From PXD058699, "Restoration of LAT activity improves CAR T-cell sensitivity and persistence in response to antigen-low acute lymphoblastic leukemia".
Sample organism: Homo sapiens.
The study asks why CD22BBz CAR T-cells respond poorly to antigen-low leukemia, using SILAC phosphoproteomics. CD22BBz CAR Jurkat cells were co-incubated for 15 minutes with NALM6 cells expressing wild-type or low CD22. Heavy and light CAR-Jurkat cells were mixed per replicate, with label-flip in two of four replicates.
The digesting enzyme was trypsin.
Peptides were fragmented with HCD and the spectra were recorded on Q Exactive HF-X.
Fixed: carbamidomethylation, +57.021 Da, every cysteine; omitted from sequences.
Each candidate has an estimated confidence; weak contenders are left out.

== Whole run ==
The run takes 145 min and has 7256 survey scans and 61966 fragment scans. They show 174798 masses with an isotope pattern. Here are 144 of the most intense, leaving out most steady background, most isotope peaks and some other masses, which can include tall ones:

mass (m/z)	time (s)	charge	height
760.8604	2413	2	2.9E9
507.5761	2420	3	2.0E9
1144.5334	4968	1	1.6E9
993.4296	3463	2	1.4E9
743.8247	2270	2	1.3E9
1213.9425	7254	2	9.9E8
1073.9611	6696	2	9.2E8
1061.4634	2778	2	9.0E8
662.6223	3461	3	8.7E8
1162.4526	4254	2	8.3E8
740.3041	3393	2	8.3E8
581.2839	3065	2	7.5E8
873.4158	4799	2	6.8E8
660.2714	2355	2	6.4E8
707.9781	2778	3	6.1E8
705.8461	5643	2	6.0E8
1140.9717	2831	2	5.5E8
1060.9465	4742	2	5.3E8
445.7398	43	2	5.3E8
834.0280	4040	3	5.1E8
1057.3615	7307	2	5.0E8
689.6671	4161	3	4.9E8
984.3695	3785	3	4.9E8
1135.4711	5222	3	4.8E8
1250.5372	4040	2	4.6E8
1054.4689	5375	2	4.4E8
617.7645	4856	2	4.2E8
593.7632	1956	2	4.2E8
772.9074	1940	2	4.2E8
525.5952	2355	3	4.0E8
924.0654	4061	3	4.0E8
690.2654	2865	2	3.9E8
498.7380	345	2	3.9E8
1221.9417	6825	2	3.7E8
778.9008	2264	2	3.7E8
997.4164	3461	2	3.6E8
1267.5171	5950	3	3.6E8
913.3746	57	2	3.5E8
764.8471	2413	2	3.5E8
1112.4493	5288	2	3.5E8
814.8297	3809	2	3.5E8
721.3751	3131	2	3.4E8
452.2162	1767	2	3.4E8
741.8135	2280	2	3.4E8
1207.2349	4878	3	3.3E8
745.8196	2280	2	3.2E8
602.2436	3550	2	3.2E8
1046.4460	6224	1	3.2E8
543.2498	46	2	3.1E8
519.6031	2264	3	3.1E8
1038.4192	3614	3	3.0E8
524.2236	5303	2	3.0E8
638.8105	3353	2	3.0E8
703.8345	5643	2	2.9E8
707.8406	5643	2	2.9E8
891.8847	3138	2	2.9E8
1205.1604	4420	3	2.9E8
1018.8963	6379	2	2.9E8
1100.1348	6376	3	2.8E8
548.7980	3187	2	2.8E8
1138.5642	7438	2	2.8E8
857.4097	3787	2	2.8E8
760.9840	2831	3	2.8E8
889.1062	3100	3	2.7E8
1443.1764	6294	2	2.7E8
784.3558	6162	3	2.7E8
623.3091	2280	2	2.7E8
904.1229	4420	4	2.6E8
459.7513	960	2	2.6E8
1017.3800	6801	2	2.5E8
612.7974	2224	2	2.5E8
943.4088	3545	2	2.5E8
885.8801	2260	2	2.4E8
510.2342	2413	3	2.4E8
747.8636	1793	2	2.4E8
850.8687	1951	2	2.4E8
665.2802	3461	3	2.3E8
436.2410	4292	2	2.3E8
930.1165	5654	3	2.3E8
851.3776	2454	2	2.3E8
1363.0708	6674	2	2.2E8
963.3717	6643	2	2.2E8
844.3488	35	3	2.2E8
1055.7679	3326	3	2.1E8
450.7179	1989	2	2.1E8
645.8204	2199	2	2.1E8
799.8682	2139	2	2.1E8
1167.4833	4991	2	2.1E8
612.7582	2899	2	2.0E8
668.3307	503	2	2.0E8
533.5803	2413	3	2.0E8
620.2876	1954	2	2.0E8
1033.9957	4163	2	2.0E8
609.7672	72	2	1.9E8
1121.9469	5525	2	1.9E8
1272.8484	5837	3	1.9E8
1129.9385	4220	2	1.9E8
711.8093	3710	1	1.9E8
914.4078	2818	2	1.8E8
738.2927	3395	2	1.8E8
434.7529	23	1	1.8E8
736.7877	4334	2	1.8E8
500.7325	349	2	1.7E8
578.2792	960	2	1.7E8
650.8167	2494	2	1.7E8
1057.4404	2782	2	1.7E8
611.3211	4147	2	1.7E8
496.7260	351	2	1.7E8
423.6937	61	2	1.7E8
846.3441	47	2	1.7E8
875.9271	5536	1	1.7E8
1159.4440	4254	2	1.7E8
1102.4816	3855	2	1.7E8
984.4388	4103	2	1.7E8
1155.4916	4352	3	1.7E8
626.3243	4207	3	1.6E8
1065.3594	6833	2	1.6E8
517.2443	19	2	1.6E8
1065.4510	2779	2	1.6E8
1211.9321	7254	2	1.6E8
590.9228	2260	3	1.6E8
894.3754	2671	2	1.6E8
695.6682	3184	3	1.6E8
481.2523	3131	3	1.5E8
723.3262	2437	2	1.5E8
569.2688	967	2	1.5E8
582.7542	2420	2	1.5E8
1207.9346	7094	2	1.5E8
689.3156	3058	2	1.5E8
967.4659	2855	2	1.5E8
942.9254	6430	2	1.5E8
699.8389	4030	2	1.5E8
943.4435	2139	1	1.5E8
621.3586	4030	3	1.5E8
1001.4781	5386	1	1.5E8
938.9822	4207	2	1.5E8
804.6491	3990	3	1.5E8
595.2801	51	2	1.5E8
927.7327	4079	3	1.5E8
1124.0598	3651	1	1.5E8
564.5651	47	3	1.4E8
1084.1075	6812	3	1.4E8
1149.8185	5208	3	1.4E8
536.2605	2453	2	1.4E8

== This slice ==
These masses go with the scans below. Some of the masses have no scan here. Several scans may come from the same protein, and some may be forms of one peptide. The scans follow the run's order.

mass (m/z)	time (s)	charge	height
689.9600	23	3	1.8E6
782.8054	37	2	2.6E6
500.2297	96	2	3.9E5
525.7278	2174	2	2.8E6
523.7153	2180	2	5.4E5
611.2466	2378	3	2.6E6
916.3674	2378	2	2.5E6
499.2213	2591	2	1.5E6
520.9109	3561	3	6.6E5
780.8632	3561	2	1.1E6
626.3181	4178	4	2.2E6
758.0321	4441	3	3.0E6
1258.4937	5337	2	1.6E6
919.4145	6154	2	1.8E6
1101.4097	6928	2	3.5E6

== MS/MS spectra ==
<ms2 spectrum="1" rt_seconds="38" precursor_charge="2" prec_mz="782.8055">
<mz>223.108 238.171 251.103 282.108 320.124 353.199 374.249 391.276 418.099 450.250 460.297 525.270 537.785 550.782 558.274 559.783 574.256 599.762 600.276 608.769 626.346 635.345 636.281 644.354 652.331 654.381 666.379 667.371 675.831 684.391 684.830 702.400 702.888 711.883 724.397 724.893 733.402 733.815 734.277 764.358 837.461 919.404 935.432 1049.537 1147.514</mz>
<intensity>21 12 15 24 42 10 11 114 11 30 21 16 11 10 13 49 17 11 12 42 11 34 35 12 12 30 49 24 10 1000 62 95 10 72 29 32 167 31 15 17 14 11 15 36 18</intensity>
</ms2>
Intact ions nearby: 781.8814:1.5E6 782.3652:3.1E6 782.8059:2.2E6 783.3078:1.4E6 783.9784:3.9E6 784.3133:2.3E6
Candidate: SYS[+79.9663]PDGK[+4.0251]ES[+79.9663]PSDK[+4.0251], probability 80%
From: Matrin-3 (MATR3, P43243), if the peptide is right
Fragment ions:
223.108,a2
251.103,b2
320.124,b3-98
353.199,y3
418.099,b3
450.250,y4
525.270,y10-98(2+)
574.256,y10(2+)
608.769,y11-98(2+)
733.815,parent-98(2+)
837.461,y8-98
935.432,y8
1049.537,y10-98
1147.514,y10

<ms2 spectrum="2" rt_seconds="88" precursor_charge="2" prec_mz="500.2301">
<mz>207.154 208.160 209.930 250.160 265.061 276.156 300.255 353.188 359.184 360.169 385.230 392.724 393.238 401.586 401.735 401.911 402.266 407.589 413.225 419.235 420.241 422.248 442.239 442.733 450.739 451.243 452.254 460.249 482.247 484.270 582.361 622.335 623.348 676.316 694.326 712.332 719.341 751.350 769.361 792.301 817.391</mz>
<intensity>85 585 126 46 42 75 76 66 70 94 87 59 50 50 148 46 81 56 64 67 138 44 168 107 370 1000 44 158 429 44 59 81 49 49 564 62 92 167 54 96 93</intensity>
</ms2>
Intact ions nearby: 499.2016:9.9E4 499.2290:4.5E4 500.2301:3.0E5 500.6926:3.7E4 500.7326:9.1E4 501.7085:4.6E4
Candidate: R[+6.0201]SYS[+79.9663]PDGK[+4.0251], probability 99%
From: Matrin-3 (MATR3, P43243)
Fragment ions:
208.160,y2
250.160,b2
265.061,internal S[+79.9663]P
385.230,a3
413.225,b3
420.241,y4
451.243,parent-98(2+)
482.247,b4-98
694.326,b6-98
751.350,b7-98
792.301,b6

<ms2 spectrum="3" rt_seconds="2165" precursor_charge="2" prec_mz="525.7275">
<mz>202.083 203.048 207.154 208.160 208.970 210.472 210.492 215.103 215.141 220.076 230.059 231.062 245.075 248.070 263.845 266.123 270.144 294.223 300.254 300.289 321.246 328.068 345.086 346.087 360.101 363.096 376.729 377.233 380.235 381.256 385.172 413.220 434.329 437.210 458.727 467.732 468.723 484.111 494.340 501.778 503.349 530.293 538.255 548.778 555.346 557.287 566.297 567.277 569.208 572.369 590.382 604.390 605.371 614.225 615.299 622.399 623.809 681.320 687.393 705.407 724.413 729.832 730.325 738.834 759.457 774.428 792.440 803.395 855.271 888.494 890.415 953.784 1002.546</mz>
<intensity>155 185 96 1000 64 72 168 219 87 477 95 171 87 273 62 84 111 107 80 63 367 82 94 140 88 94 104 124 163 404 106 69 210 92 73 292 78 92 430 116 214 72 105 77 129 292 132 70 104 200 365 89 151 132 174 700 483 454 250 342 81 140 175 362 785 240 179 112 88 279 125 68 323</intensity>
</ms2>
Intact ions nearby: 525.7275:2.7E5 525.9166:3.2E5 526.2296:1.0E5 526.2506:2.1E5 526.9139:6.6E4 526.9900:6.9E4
Candidate: CSDSS[+79.9663]LLGK[+4.0251], probability 80%; or CSDS[+79.9663]SLLGK[+4.0251], probability 15%
From: Protein Mis18-alpha (MIS18A, Q9NYP9)
Fragment ions (best match):
208.160,y2
220.076,a2
230.059,b2-18
248.070,b2
321.246,y3
345.086,b3-18
363.096,b3
434.329,y4
503.349,y5-98
590.382,y6-98
705.407,y7-98
792.440,y8-98
803.395,y7
890.415,y8

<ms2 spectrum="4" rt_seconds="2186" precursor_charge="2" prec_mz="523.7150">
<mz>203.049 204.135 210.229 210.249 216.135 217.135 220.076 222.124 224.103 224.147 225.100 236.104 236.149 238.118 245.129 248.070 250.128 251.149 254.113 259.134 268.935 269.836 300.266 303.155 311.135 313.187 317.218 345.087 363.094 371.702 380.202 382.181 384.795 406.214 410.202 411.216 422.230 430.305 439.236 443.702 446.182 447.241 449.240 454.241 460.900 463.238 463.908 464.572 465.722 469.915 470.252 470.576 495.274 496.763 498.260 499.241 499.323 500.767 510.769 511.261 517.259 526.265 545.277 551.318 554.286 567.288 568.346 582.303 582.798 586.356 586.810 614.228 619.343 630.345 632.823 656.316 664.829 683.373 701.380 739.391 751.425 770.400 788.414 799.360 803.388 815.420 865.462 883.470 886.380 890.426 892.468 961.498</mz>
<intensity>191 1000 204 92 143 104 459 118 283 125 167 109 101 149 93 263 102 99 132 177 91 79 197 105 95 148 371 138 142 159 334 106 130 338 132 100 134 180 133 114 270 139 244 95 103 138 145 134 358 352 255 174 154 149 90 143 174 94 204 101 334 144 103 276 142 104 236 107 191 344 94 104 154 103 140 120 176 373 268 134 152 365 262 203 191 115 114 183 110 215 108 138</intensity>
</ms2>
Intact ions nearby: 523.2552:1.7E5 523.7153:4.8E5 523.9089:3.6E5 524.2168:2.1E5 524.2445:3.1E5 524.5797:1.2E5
Candidate: CSDSS[+79.9663]LLGK, probability 80%; or CSDS[+79.9663]SLLGK, probability 15%
From: Protein Mis18-alpha (MIS18A, Q9NYP9)
Fragment ions (best match):
204.135,y2
220.076,a2
248.070,b2
317.218,y3
345.087,b3-18
363.094,b3
430.305,y4
443.702,y8(2+)
499.323,y5-98
586.356,y6-98
701.380,y7-98
788.414,y8-98
799.360,y7
886.380,y8

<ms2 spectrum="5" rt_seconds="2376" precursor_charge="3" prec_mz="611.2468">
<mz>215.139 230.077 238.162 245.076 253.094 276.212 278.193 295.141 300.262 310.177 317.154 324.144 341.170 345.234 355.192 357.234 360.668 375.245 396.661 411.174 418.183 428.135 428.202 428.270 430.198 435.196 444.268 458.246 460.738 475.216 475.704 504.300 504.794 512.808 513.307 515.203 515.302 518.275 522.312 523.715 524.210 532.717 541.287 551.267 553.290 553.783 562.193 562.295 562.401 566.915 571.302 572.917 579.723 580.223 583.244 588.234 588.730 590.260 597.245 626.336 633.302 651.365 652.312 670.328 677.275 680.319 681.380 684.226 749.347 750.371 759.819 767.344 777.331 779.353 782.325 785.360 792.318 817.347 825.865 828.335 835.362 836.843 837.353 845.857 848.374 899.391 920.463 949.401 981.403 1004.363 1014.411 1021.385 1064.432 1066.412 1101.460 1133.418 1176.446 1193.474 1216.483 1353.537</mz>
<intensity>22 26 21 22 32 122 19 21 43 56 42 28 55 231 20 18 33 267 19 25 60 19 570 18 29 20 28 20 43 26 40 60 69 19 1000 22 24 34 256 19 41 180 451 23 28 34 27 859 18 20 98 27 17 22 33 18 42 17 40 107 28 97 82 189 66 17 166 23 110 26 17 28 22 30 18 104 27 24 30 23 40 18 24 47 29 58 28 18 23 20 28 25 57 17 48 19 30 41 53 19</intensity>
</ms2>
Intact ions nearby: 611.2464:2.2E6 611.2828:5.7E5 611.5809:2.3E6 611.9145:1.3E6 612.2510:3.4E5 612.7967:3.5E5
Candidate: T[+79.9663]PSLHDSDNDELSCR[+6.0201], probability 99%
From: Enhancer of polycomb homolog 1 (EPC1, Q9H2F5)
Fragment ions:
317.154,b6-98(2+)
324.144,y2-17
341.170,y2
360.668,b7-98(2+)
411.174,y3-17
418.183,b8-98(2+)
428.202,y3
518.275,b5-98
532.717,b10-98(2+)
541.287,y4
597.245,b11-98(2+)
633.302,b6-98
652.312,y5-18
670.328,y5
677.275,y11(2+)
767.344,y6-18
777.331,y13(2+)
785.360,y6
817.347,y14-17(2+)
825.865,y14(2+)
835.362,b8-98
899.391,y7
949.401,b9-98
1014.411,y8
1064.432,b10-98
1101.460,y9
1193.474,b11-98
1216.483,y10
1353.537,y11

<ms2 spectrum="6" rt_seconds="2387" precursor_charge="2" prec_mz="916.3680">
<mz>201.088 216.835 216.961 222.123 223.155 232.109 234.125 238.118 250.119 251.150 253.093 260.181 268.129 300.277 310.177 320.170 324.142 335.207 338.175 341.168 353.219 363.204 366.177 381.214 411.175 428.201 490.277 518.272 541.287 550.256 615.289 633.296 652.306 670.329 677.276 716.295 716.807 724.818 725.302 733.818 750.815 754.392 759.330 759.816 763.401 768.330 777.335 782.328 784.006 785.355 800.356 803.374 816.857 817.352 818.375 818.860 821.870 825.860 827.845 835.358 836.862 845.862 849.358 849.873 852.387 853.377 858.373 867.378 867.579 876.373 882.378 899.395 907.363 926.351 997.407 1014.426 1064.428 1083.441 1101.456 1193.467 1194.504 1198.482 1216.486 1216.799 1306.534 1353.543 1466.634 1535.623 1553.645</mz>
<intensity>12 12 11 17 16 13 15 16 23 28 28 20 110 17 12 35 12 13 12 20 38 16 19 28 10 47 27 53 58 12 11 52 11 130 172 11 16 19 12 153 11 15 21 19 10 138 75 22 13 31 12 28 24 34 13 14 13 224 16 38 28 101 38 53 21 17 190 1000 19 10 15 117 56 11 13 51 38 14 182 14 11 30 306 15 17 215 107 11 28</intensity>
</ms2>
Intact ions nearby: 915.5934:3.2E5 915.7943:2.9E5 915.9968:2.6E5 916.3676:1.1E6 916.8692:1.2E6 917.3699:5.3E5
Same neutral mass as scan 5, at another charge and at about the same time. The peaks in common include scan 5's y7, y8, y9, y10, y11, y11(2+), y13(2+) and y14(2+).
Candidate: T[+79.9663]PSLHDSDNDELSCR[+6.0201], probability 98%
From: Enhancer of polycomb homolog 1 (EPC1, Q9H2F5)
Fragment ions:
223.155,internal LH-28
251.150,internal LH
253.093,internal HD
268.129,b3-98
324.142,y2-17
341.168,y2
366.177,internal LHD
381.214,b4-98
411.175,y3-17
428.201,y3
518.272,b5-98
541.287,y4
633.296,b6-98
670.329,y5
677.276,y11(2+)
724.818,y12-18(2+)
725.302,y12-17(2+)
733.818,y12(2+)
768.330,y6-17
777.335,y13(2+)
785.355,y6
816.857,y14-18(2+)
817.352,y14-17(2+)
825.860,y14(2+)
835.358,b8-98
867.378,parent-98(2+)
882.378,y7-17
899.395,y7
907.363,parent-18(2+)
997.407,y8-17
1014.426,y8
1064.428,b10-98
1083.441,y9-18
1101.456,y9
1193.467,b11-98
1198.482,y10-18
1216.486,y10
1353.543,y11
1466.634,y12

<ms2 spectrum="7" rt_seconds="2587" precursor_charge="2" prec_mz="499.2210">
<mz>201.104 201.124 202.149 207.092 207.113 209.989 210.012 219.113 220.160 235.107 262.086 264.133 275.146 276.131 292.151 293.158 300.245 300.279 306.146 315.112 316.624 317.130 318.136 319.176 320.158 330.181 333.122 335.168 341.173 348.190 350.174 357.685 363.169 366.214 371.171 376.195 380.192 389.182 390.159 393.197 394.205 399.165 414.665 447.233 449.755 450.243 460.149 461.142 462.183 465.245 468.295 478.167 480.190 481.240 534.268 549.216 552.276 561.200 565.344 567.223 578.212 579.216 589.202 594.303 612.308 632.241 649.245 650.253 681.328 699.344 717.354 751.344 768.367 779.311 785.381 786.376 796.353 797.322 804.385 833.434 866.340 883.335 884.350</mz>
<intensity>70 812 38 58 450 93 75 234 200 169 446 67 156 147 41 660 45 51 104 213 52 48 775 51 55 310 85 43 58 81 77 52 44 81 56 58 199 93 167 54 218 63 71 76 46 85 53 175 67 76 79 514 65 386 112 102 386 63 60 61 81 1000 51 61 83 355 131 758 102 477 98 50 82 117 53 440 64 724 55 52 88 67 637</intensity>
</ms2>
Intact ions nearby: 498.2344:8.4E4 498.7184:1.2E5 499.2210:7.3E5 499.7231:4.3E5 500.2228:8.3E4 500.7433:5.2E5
Candidate: LSFATCK[+4.0251]S[+79.9663], probability 99%
From: Protein Mis18-alpha (MIS18A, Q9NYP9)
Fragment ions:
201.124,b2
207.113,internal SF-28
219.113,internal FA
220.160,y2-98
235.107,internal SF
262.086,internal TC
293.158,internal CK[+4.0251]
306.146,internal SFA
315.112,internal ATC-18
316.624,y5-18(2+)
318.136,y2
320.158,internal FAT
330.181,b3-18
333.122,internal ATC
348.190,b3
350.174,y6-98(2+)
376.195,internal TCK[+4.0251]-18
380.192,y3-98
390.159,y6-18(2+)
394.205,internal TCK[+4.0251]
399.165,y6(2+)
461.142,y3-17
465.245,internal ATCK[+4.0251]
478.167,y3
480.190,internal FATC
481.240,y4-98
552.276,y5-98
561.200,y4-18
579.216,y4
632.241,y5-18
650.253,y5
699.344,y6-98
779.311,y6-18
786.376,y7-98
797.322,y6
866.340,y7-18
884.350,y7

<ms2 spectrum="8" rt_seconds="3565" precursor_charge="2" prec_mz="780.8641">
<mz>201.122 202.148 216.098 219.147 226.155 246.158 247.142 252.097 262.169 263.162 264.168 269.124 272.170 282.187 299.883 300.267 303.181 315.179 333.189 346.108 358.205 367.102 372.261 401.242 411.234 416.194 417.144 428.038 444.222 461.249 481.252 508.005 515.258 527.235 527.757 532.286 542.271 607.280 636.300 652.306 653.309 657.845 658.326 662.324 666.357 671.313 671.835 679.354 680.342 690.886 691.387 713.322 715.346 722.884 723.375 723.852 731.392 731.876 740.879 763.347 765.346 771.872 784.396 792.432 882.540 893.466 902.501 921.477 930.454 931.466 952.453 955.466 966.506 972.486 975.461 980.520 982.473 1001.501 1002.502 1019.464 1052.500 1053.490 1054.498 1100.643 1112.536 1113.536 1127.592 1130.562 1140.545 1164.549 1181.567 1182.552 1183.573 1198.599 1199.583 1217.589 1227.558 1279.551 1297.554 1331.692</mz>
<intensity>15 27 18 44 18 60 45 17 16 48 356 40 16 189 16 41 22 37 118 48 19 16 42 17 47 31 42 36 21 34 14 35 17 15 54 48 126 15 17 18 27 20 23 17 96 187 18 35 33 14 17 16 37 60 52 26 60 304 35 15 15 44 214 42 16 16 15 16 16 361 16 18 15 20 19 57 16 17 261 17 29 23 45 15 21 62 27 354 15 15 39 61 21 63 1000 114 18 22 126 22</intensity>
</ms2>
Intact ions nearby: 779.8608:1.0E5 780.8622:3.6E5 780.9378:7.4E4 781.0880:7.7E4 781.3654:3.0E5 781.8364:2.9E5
Candidate: MK[+4.0251]S[+79.9663]QAFIEMETR[+6.0201], probability 99%
From: Matrin-3 (MATR3, P43243)
Fragment ions:
246.158,b2-18
247.142,b2-17
264.168,b2
282.187,y2
333.189,b3-98
367.102,internal S[+79.9663]QA
411.234,y3
461.249,b4-98
532.286,b5-98
542.271,y4
653.309,y5-18
666.357,y11-98(2+)
671.313,y5
679.354,b6-98
715.346,y11(2+)
731.876,parent-98(2+)
784.396,y6
792.432,b7-98
921.477,b8-98
931.466,y7
1002.502,y8
1019.464,b8
1113.536,y9-17
1130.562,y9
1181.567,b10-98
1199.583,y10-98
1279.551,b10
1297.554,y10
1331.692,y11-98

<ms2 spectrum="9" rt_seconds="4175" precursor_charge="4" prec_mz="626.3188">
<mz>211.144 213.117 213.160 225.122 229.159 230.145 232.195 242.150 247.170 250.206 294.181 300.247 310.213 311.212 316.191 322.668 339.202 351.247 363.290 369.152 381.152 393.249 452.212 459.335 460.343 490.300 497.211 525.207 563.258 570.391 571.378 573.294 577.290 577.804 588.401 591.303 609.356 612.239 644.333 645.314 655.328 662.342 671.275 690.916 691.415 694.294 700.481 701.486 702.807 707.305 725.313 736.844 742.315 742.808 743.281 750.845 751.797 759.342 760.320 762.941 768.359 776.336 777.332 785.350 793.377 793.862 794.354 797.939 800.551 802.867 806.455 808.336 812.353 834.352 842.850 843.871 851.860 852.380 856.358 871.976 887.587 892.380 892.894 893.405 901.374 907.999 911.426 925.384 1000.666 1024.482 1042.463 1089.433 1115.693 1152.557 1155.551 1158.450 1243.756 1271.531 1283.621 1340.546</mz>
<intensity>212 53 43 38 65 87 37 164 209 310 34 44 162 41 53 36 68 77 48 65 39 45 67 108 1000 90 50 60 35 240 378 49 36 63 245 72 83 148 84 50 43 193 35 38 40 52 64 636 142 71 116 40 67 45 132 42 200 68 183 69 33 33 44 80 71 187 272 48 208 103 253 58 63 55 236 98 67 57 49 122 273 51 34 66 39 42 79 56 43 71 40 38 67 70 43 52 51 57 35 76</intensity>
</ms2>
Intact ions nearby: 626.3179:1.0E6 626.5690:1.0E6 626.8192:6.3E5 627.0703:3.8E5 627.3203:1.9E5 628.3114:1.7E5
Candidate: NK[+4.0251]S[+79.9663]TSSAMSGSHQDLSVIQPIVK[+4.0251], probability 70%; or NK[+4.0251]ST[+79.9663]SSAMSGSHQDLSVIQPIVK[+4.0251], probability 15%; or NK[+4.0251]STS[+79.9663]SAMSGSHQDLSVIQPIVK[+4.0251], probability 10%
From: Rab-3A-interacting protein (RAB3IP, Q96QF0)
Fragment ions (best match):
211.144,internal PI
213.160,internal VI
229.159,b2-18
230.145,b2-17
232.195,y2-18
242.150,internal IQ
247.170,b2
250.206,y2
310.213,internal PIV
316.191,b3-98
339.202,internal IQP
351.247,y6(2+)
363.290,y3
369.152,internal SGSH
381.152,internal HQD
460.343,y4
497.211,b4-18
571.378,y5-17
588.401,y5
591.303,b6-98
662.342,b7-98
671.275,b6-18
690.916,y12(2+)
691.415,y12(2+) iso1
701.486,y6
702.807,b14-98(2+)
742.315,b7-18
751.797,b14(2+)
760.320,b7
762.941,y14(2+)
793.377,b8-98
797.939,y15-17(2+)
800.551,y7
802.867,b16-98(2+)
806.455,y15(2+)
808.336,b15(2+)
842.850,b16-18(2+)
851.860,b16(2+)
871.976,y16(2+)
887.587,y8
892.380,b17-18(2+)
1000.666,y9
1115.693,y10
1243.756,y11

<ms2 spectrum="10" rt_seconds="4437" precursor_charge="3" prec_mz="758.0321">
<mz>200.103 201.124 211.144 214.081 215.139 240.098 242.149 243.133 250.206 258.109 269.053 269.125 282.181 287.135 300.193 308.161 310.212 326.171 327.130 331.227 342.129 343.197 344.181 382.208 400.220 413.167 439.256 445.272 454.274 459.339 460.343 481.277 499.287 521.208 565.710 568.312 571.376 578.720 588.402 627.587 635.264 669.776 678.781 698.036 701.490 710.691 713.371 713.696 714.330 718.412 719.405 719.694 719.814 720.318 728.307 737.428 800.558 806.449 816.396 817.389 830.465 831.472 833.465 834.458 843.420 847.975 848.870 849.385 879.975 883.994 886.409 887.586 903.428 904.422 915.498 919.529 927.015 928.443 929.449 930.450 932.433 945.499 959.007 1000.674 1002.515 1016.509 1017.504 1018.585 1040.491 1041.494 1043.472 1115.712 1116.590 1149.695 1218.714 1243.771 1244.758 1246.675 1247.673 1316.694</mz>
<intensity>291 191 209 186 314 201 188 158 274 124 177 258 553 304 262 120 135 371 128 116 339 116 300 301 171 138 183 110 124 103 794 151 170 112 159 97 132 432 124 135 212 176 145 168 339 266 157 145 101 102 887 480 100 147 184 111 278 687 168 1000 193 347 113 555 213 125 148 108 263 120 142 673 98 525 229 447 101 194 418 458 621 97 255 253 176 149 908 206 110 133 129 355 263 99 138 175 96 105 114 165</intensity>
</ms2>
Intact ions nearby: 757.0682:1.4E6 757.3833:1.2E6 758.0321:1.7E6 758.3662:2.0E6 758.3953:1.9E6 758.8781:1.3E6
Candidate: S[+79.9663]TSSAM[+15.9949]SGSHQDLSVIQPIVK[+4.0251], probability 65%; or ST[+79.9663]SSAM[+15.9949]SGSHQDLSVIQPIVK[+4.0251], probability 30%
From: Rab-3A-interacting protein (RAB3IP, Q96QF0)
Fragment ions (best match):
250.206,y2
258.109,b3-98
269.053,b2
282.181,internal LSV-18
300.193,internal LSV
310.212,internal PIV
460.343,y4
571.376,y5-17
588.402,y5
701.490,y6
800.558,y7
806.449,y15(2+)
847.975,y16-64(2+)
879.975,y16(2+)
887.586,y8
915.498,y17(2+)
959.007,y18(2+)
1000.674,y9
1002.515,y19(2+)
1115.712,y10
1243.771,y11

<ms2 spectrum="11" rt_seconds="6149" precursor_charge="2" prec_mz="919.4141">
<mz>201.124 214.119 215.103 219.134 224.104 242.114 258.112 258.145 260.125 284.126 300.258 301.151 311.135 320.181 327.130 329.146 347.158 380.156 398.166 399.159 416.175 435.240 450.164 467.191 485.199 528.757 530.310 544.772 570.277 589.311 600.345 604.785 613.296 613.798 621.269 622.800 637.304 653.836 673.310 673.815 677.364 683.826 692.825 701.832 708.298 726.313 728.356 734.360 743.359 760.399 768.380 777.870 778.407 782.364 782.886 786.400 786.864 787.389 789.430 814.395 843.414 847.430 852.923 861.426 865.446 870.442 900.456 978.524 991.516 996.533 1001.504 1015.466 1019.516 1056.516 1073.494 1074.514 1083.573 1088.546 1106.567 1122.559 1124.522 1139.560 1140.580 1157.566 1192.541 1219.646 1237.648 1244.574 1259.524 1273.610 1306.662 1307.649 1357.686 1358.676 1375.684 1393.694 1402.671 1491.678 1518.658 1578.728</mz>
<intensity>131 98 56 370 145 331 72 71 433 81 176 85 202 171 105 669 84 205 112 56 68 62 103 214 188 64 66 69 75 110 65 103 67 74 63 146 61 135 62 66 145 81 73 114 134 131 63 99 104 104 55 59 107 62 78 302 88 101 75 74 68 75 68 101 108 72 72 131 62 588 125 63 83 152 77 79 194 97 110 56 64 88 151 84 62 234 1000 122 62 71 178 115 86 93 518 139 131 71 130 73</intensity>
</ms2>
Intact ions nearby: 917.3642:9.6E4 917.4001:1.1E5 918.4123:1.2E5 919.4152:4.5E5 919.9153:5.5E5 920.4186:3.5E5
Candidate: SATSSS[+79.9663]PGSPLHSLETSL, probability 90%
From: Plasma membrane calcium-transporting ATPase 1 (ATP2B1, P20020) (or a close relative)
Fragment ions:
201.124,y2-18
219.134,y2
242.114,b3-18
260.125,b3
320.181,y3
329.146,b4-18
347.158,b4
416.175,b5-18
435.240,internal SPLH
589.311,internal PGSPLH
653.836,y13-98(2+)
677.364,internal PLHSLE
768.380,y7-18
786.400,y7
978.524,y9-18
996.533,y9
1083.573,y10
1140.580,y11
1219.646,y12-18
1237.648,y12
1306.662,y13-98
1393.694,y14-98
1491.678,y14
1518.658,b15
1578.728,y15

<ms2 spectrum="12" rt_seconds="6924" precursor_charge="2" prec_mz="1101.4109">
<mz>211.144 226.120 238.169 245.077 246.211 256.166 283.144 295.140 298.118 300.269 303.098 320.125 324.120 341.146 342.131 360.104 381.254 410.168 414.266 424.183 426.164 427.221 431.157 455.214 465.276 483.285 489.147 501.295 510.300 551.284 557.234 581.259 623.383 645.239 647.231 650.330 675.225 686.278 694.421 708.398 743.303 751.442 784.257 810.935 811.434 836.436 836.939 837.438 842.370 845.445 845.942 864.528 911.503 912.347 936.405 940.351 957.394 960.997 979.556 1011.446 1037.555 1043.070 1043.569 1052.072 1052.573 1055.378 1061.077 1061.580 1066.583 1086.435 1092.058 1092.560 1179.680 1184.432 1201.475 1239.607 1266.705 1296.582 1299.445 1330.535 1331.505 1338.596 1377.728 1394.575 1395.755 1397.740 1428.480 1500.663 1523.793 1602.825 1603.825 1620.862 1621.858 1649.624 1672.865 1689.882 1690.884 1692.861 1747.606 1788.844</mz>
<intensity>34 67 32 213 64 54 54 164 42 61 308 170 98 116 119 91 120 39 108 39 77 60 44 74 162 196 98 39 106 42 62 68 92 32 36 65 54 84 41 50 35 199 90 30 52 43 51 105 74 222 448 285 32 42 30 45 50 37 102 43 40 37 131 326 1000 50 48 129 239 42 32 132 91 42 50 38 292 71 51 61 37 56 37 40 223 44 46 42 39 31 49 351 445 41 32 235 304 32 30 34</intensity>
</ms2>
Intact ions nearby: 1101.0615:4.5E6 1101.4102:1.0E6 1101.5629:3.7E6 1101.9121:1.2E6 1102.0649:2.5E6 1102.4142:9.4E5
Candidate: EDPLPQDS[+79.9663]FEGVDEDEWD, probability 90%
From: Coronin-7 (CORO7, P57737)
Fragment ions:
245.077,b2
320.125,y2
324.120,b3-18
342.131,b3
427.221,a4
431.157,y3-18
455.214,b4
675.225,y5-18
1011.446,b9-98
1296.582,b12-98
1649.624,y14-98
1747.606,y14

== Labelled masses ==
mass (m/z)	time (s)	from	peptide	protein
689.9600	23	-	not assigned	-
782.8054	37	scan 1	SYS[+79.9663]PDGK[+4.0251]ES[+79.9663]PSDK[+4.0251] (uncertain)	MATR3, if the peptide is right
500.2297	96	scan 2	R[+6.0201]SYS[+79.9663]PDGK[+4.0251]	MATR3
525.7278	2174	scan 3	CSDSS[+79.9663]LLGK[+4.0251] (site uncertain)	MIS18A
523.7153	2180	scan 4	CSDSS[+79.9663]LLGK (site uncertain)	MIS18A
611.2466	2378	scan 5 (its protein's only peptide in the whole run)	T[+79.9663]PSLHDSDNDELSCR[+6.0201]	EPC1 (rests on one peptide)
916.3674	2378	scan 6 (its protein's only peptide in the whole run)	T[+79.9663]PSLHDSDNDELSCR[+6.0201]	EPC1 (rests on one peptide)
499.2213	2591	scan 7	LSFATCK[+4.0251]S[+79.9663]	MIS18A
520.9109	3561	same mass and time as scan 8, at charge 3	MK[+4.0251]S[+79.9663]QAFIEMETR[+6.0201]	MATR3
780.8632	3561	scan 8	MK[+4.0251]S[+79.9663]QAFIEMETR[+6.0201]	MATR3
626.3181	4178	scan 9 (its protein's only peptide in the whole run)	NK[+4.0251]S[+79.9663]TSSAMSGSHQDLSVIQPIVK[+4.0251] (site uncertain)	RAB3IP (rests on one peptide)
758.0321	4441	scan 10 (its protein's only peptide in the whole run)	S[+79.9663]TSSAM[+15.9949]SGSHQDLSVIQPIVK[+4.0251] (site uncertain)	RAB3IP (rests on one peptide)
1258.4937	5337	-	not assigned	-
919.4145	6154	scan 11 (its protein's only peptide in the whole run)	SATSSS[+79.9663]PGSPLHSLETSL	ATP2B1 (or a close relative) (rests on one peptide)
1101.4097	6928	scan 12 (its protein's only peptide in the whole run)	EDPLPQDS[+79.9663]FEGVDEDEWD	CORO7 (rests on one peptide)

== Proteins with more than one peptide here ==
- Scans 2 and 8: 2 peptides of Matrin-3 (MATR3, P43243). These scans cover residues 531-542 and 595-602 of its 847 residues. Scan 1 may belong here too.
- Scans 3, 4 and 7: 2 peptides of Protein Mis18-alpha (MIS18A, Q9NYP9). These scans cover residues 25-33 and 226-233 of its 233 residues.
- Scans 9 and 10: 2 peptides of Rab-3A-interacting protein (RAB3IP, Q96QF0). These scans cover residues 286-308 of its 476 residues.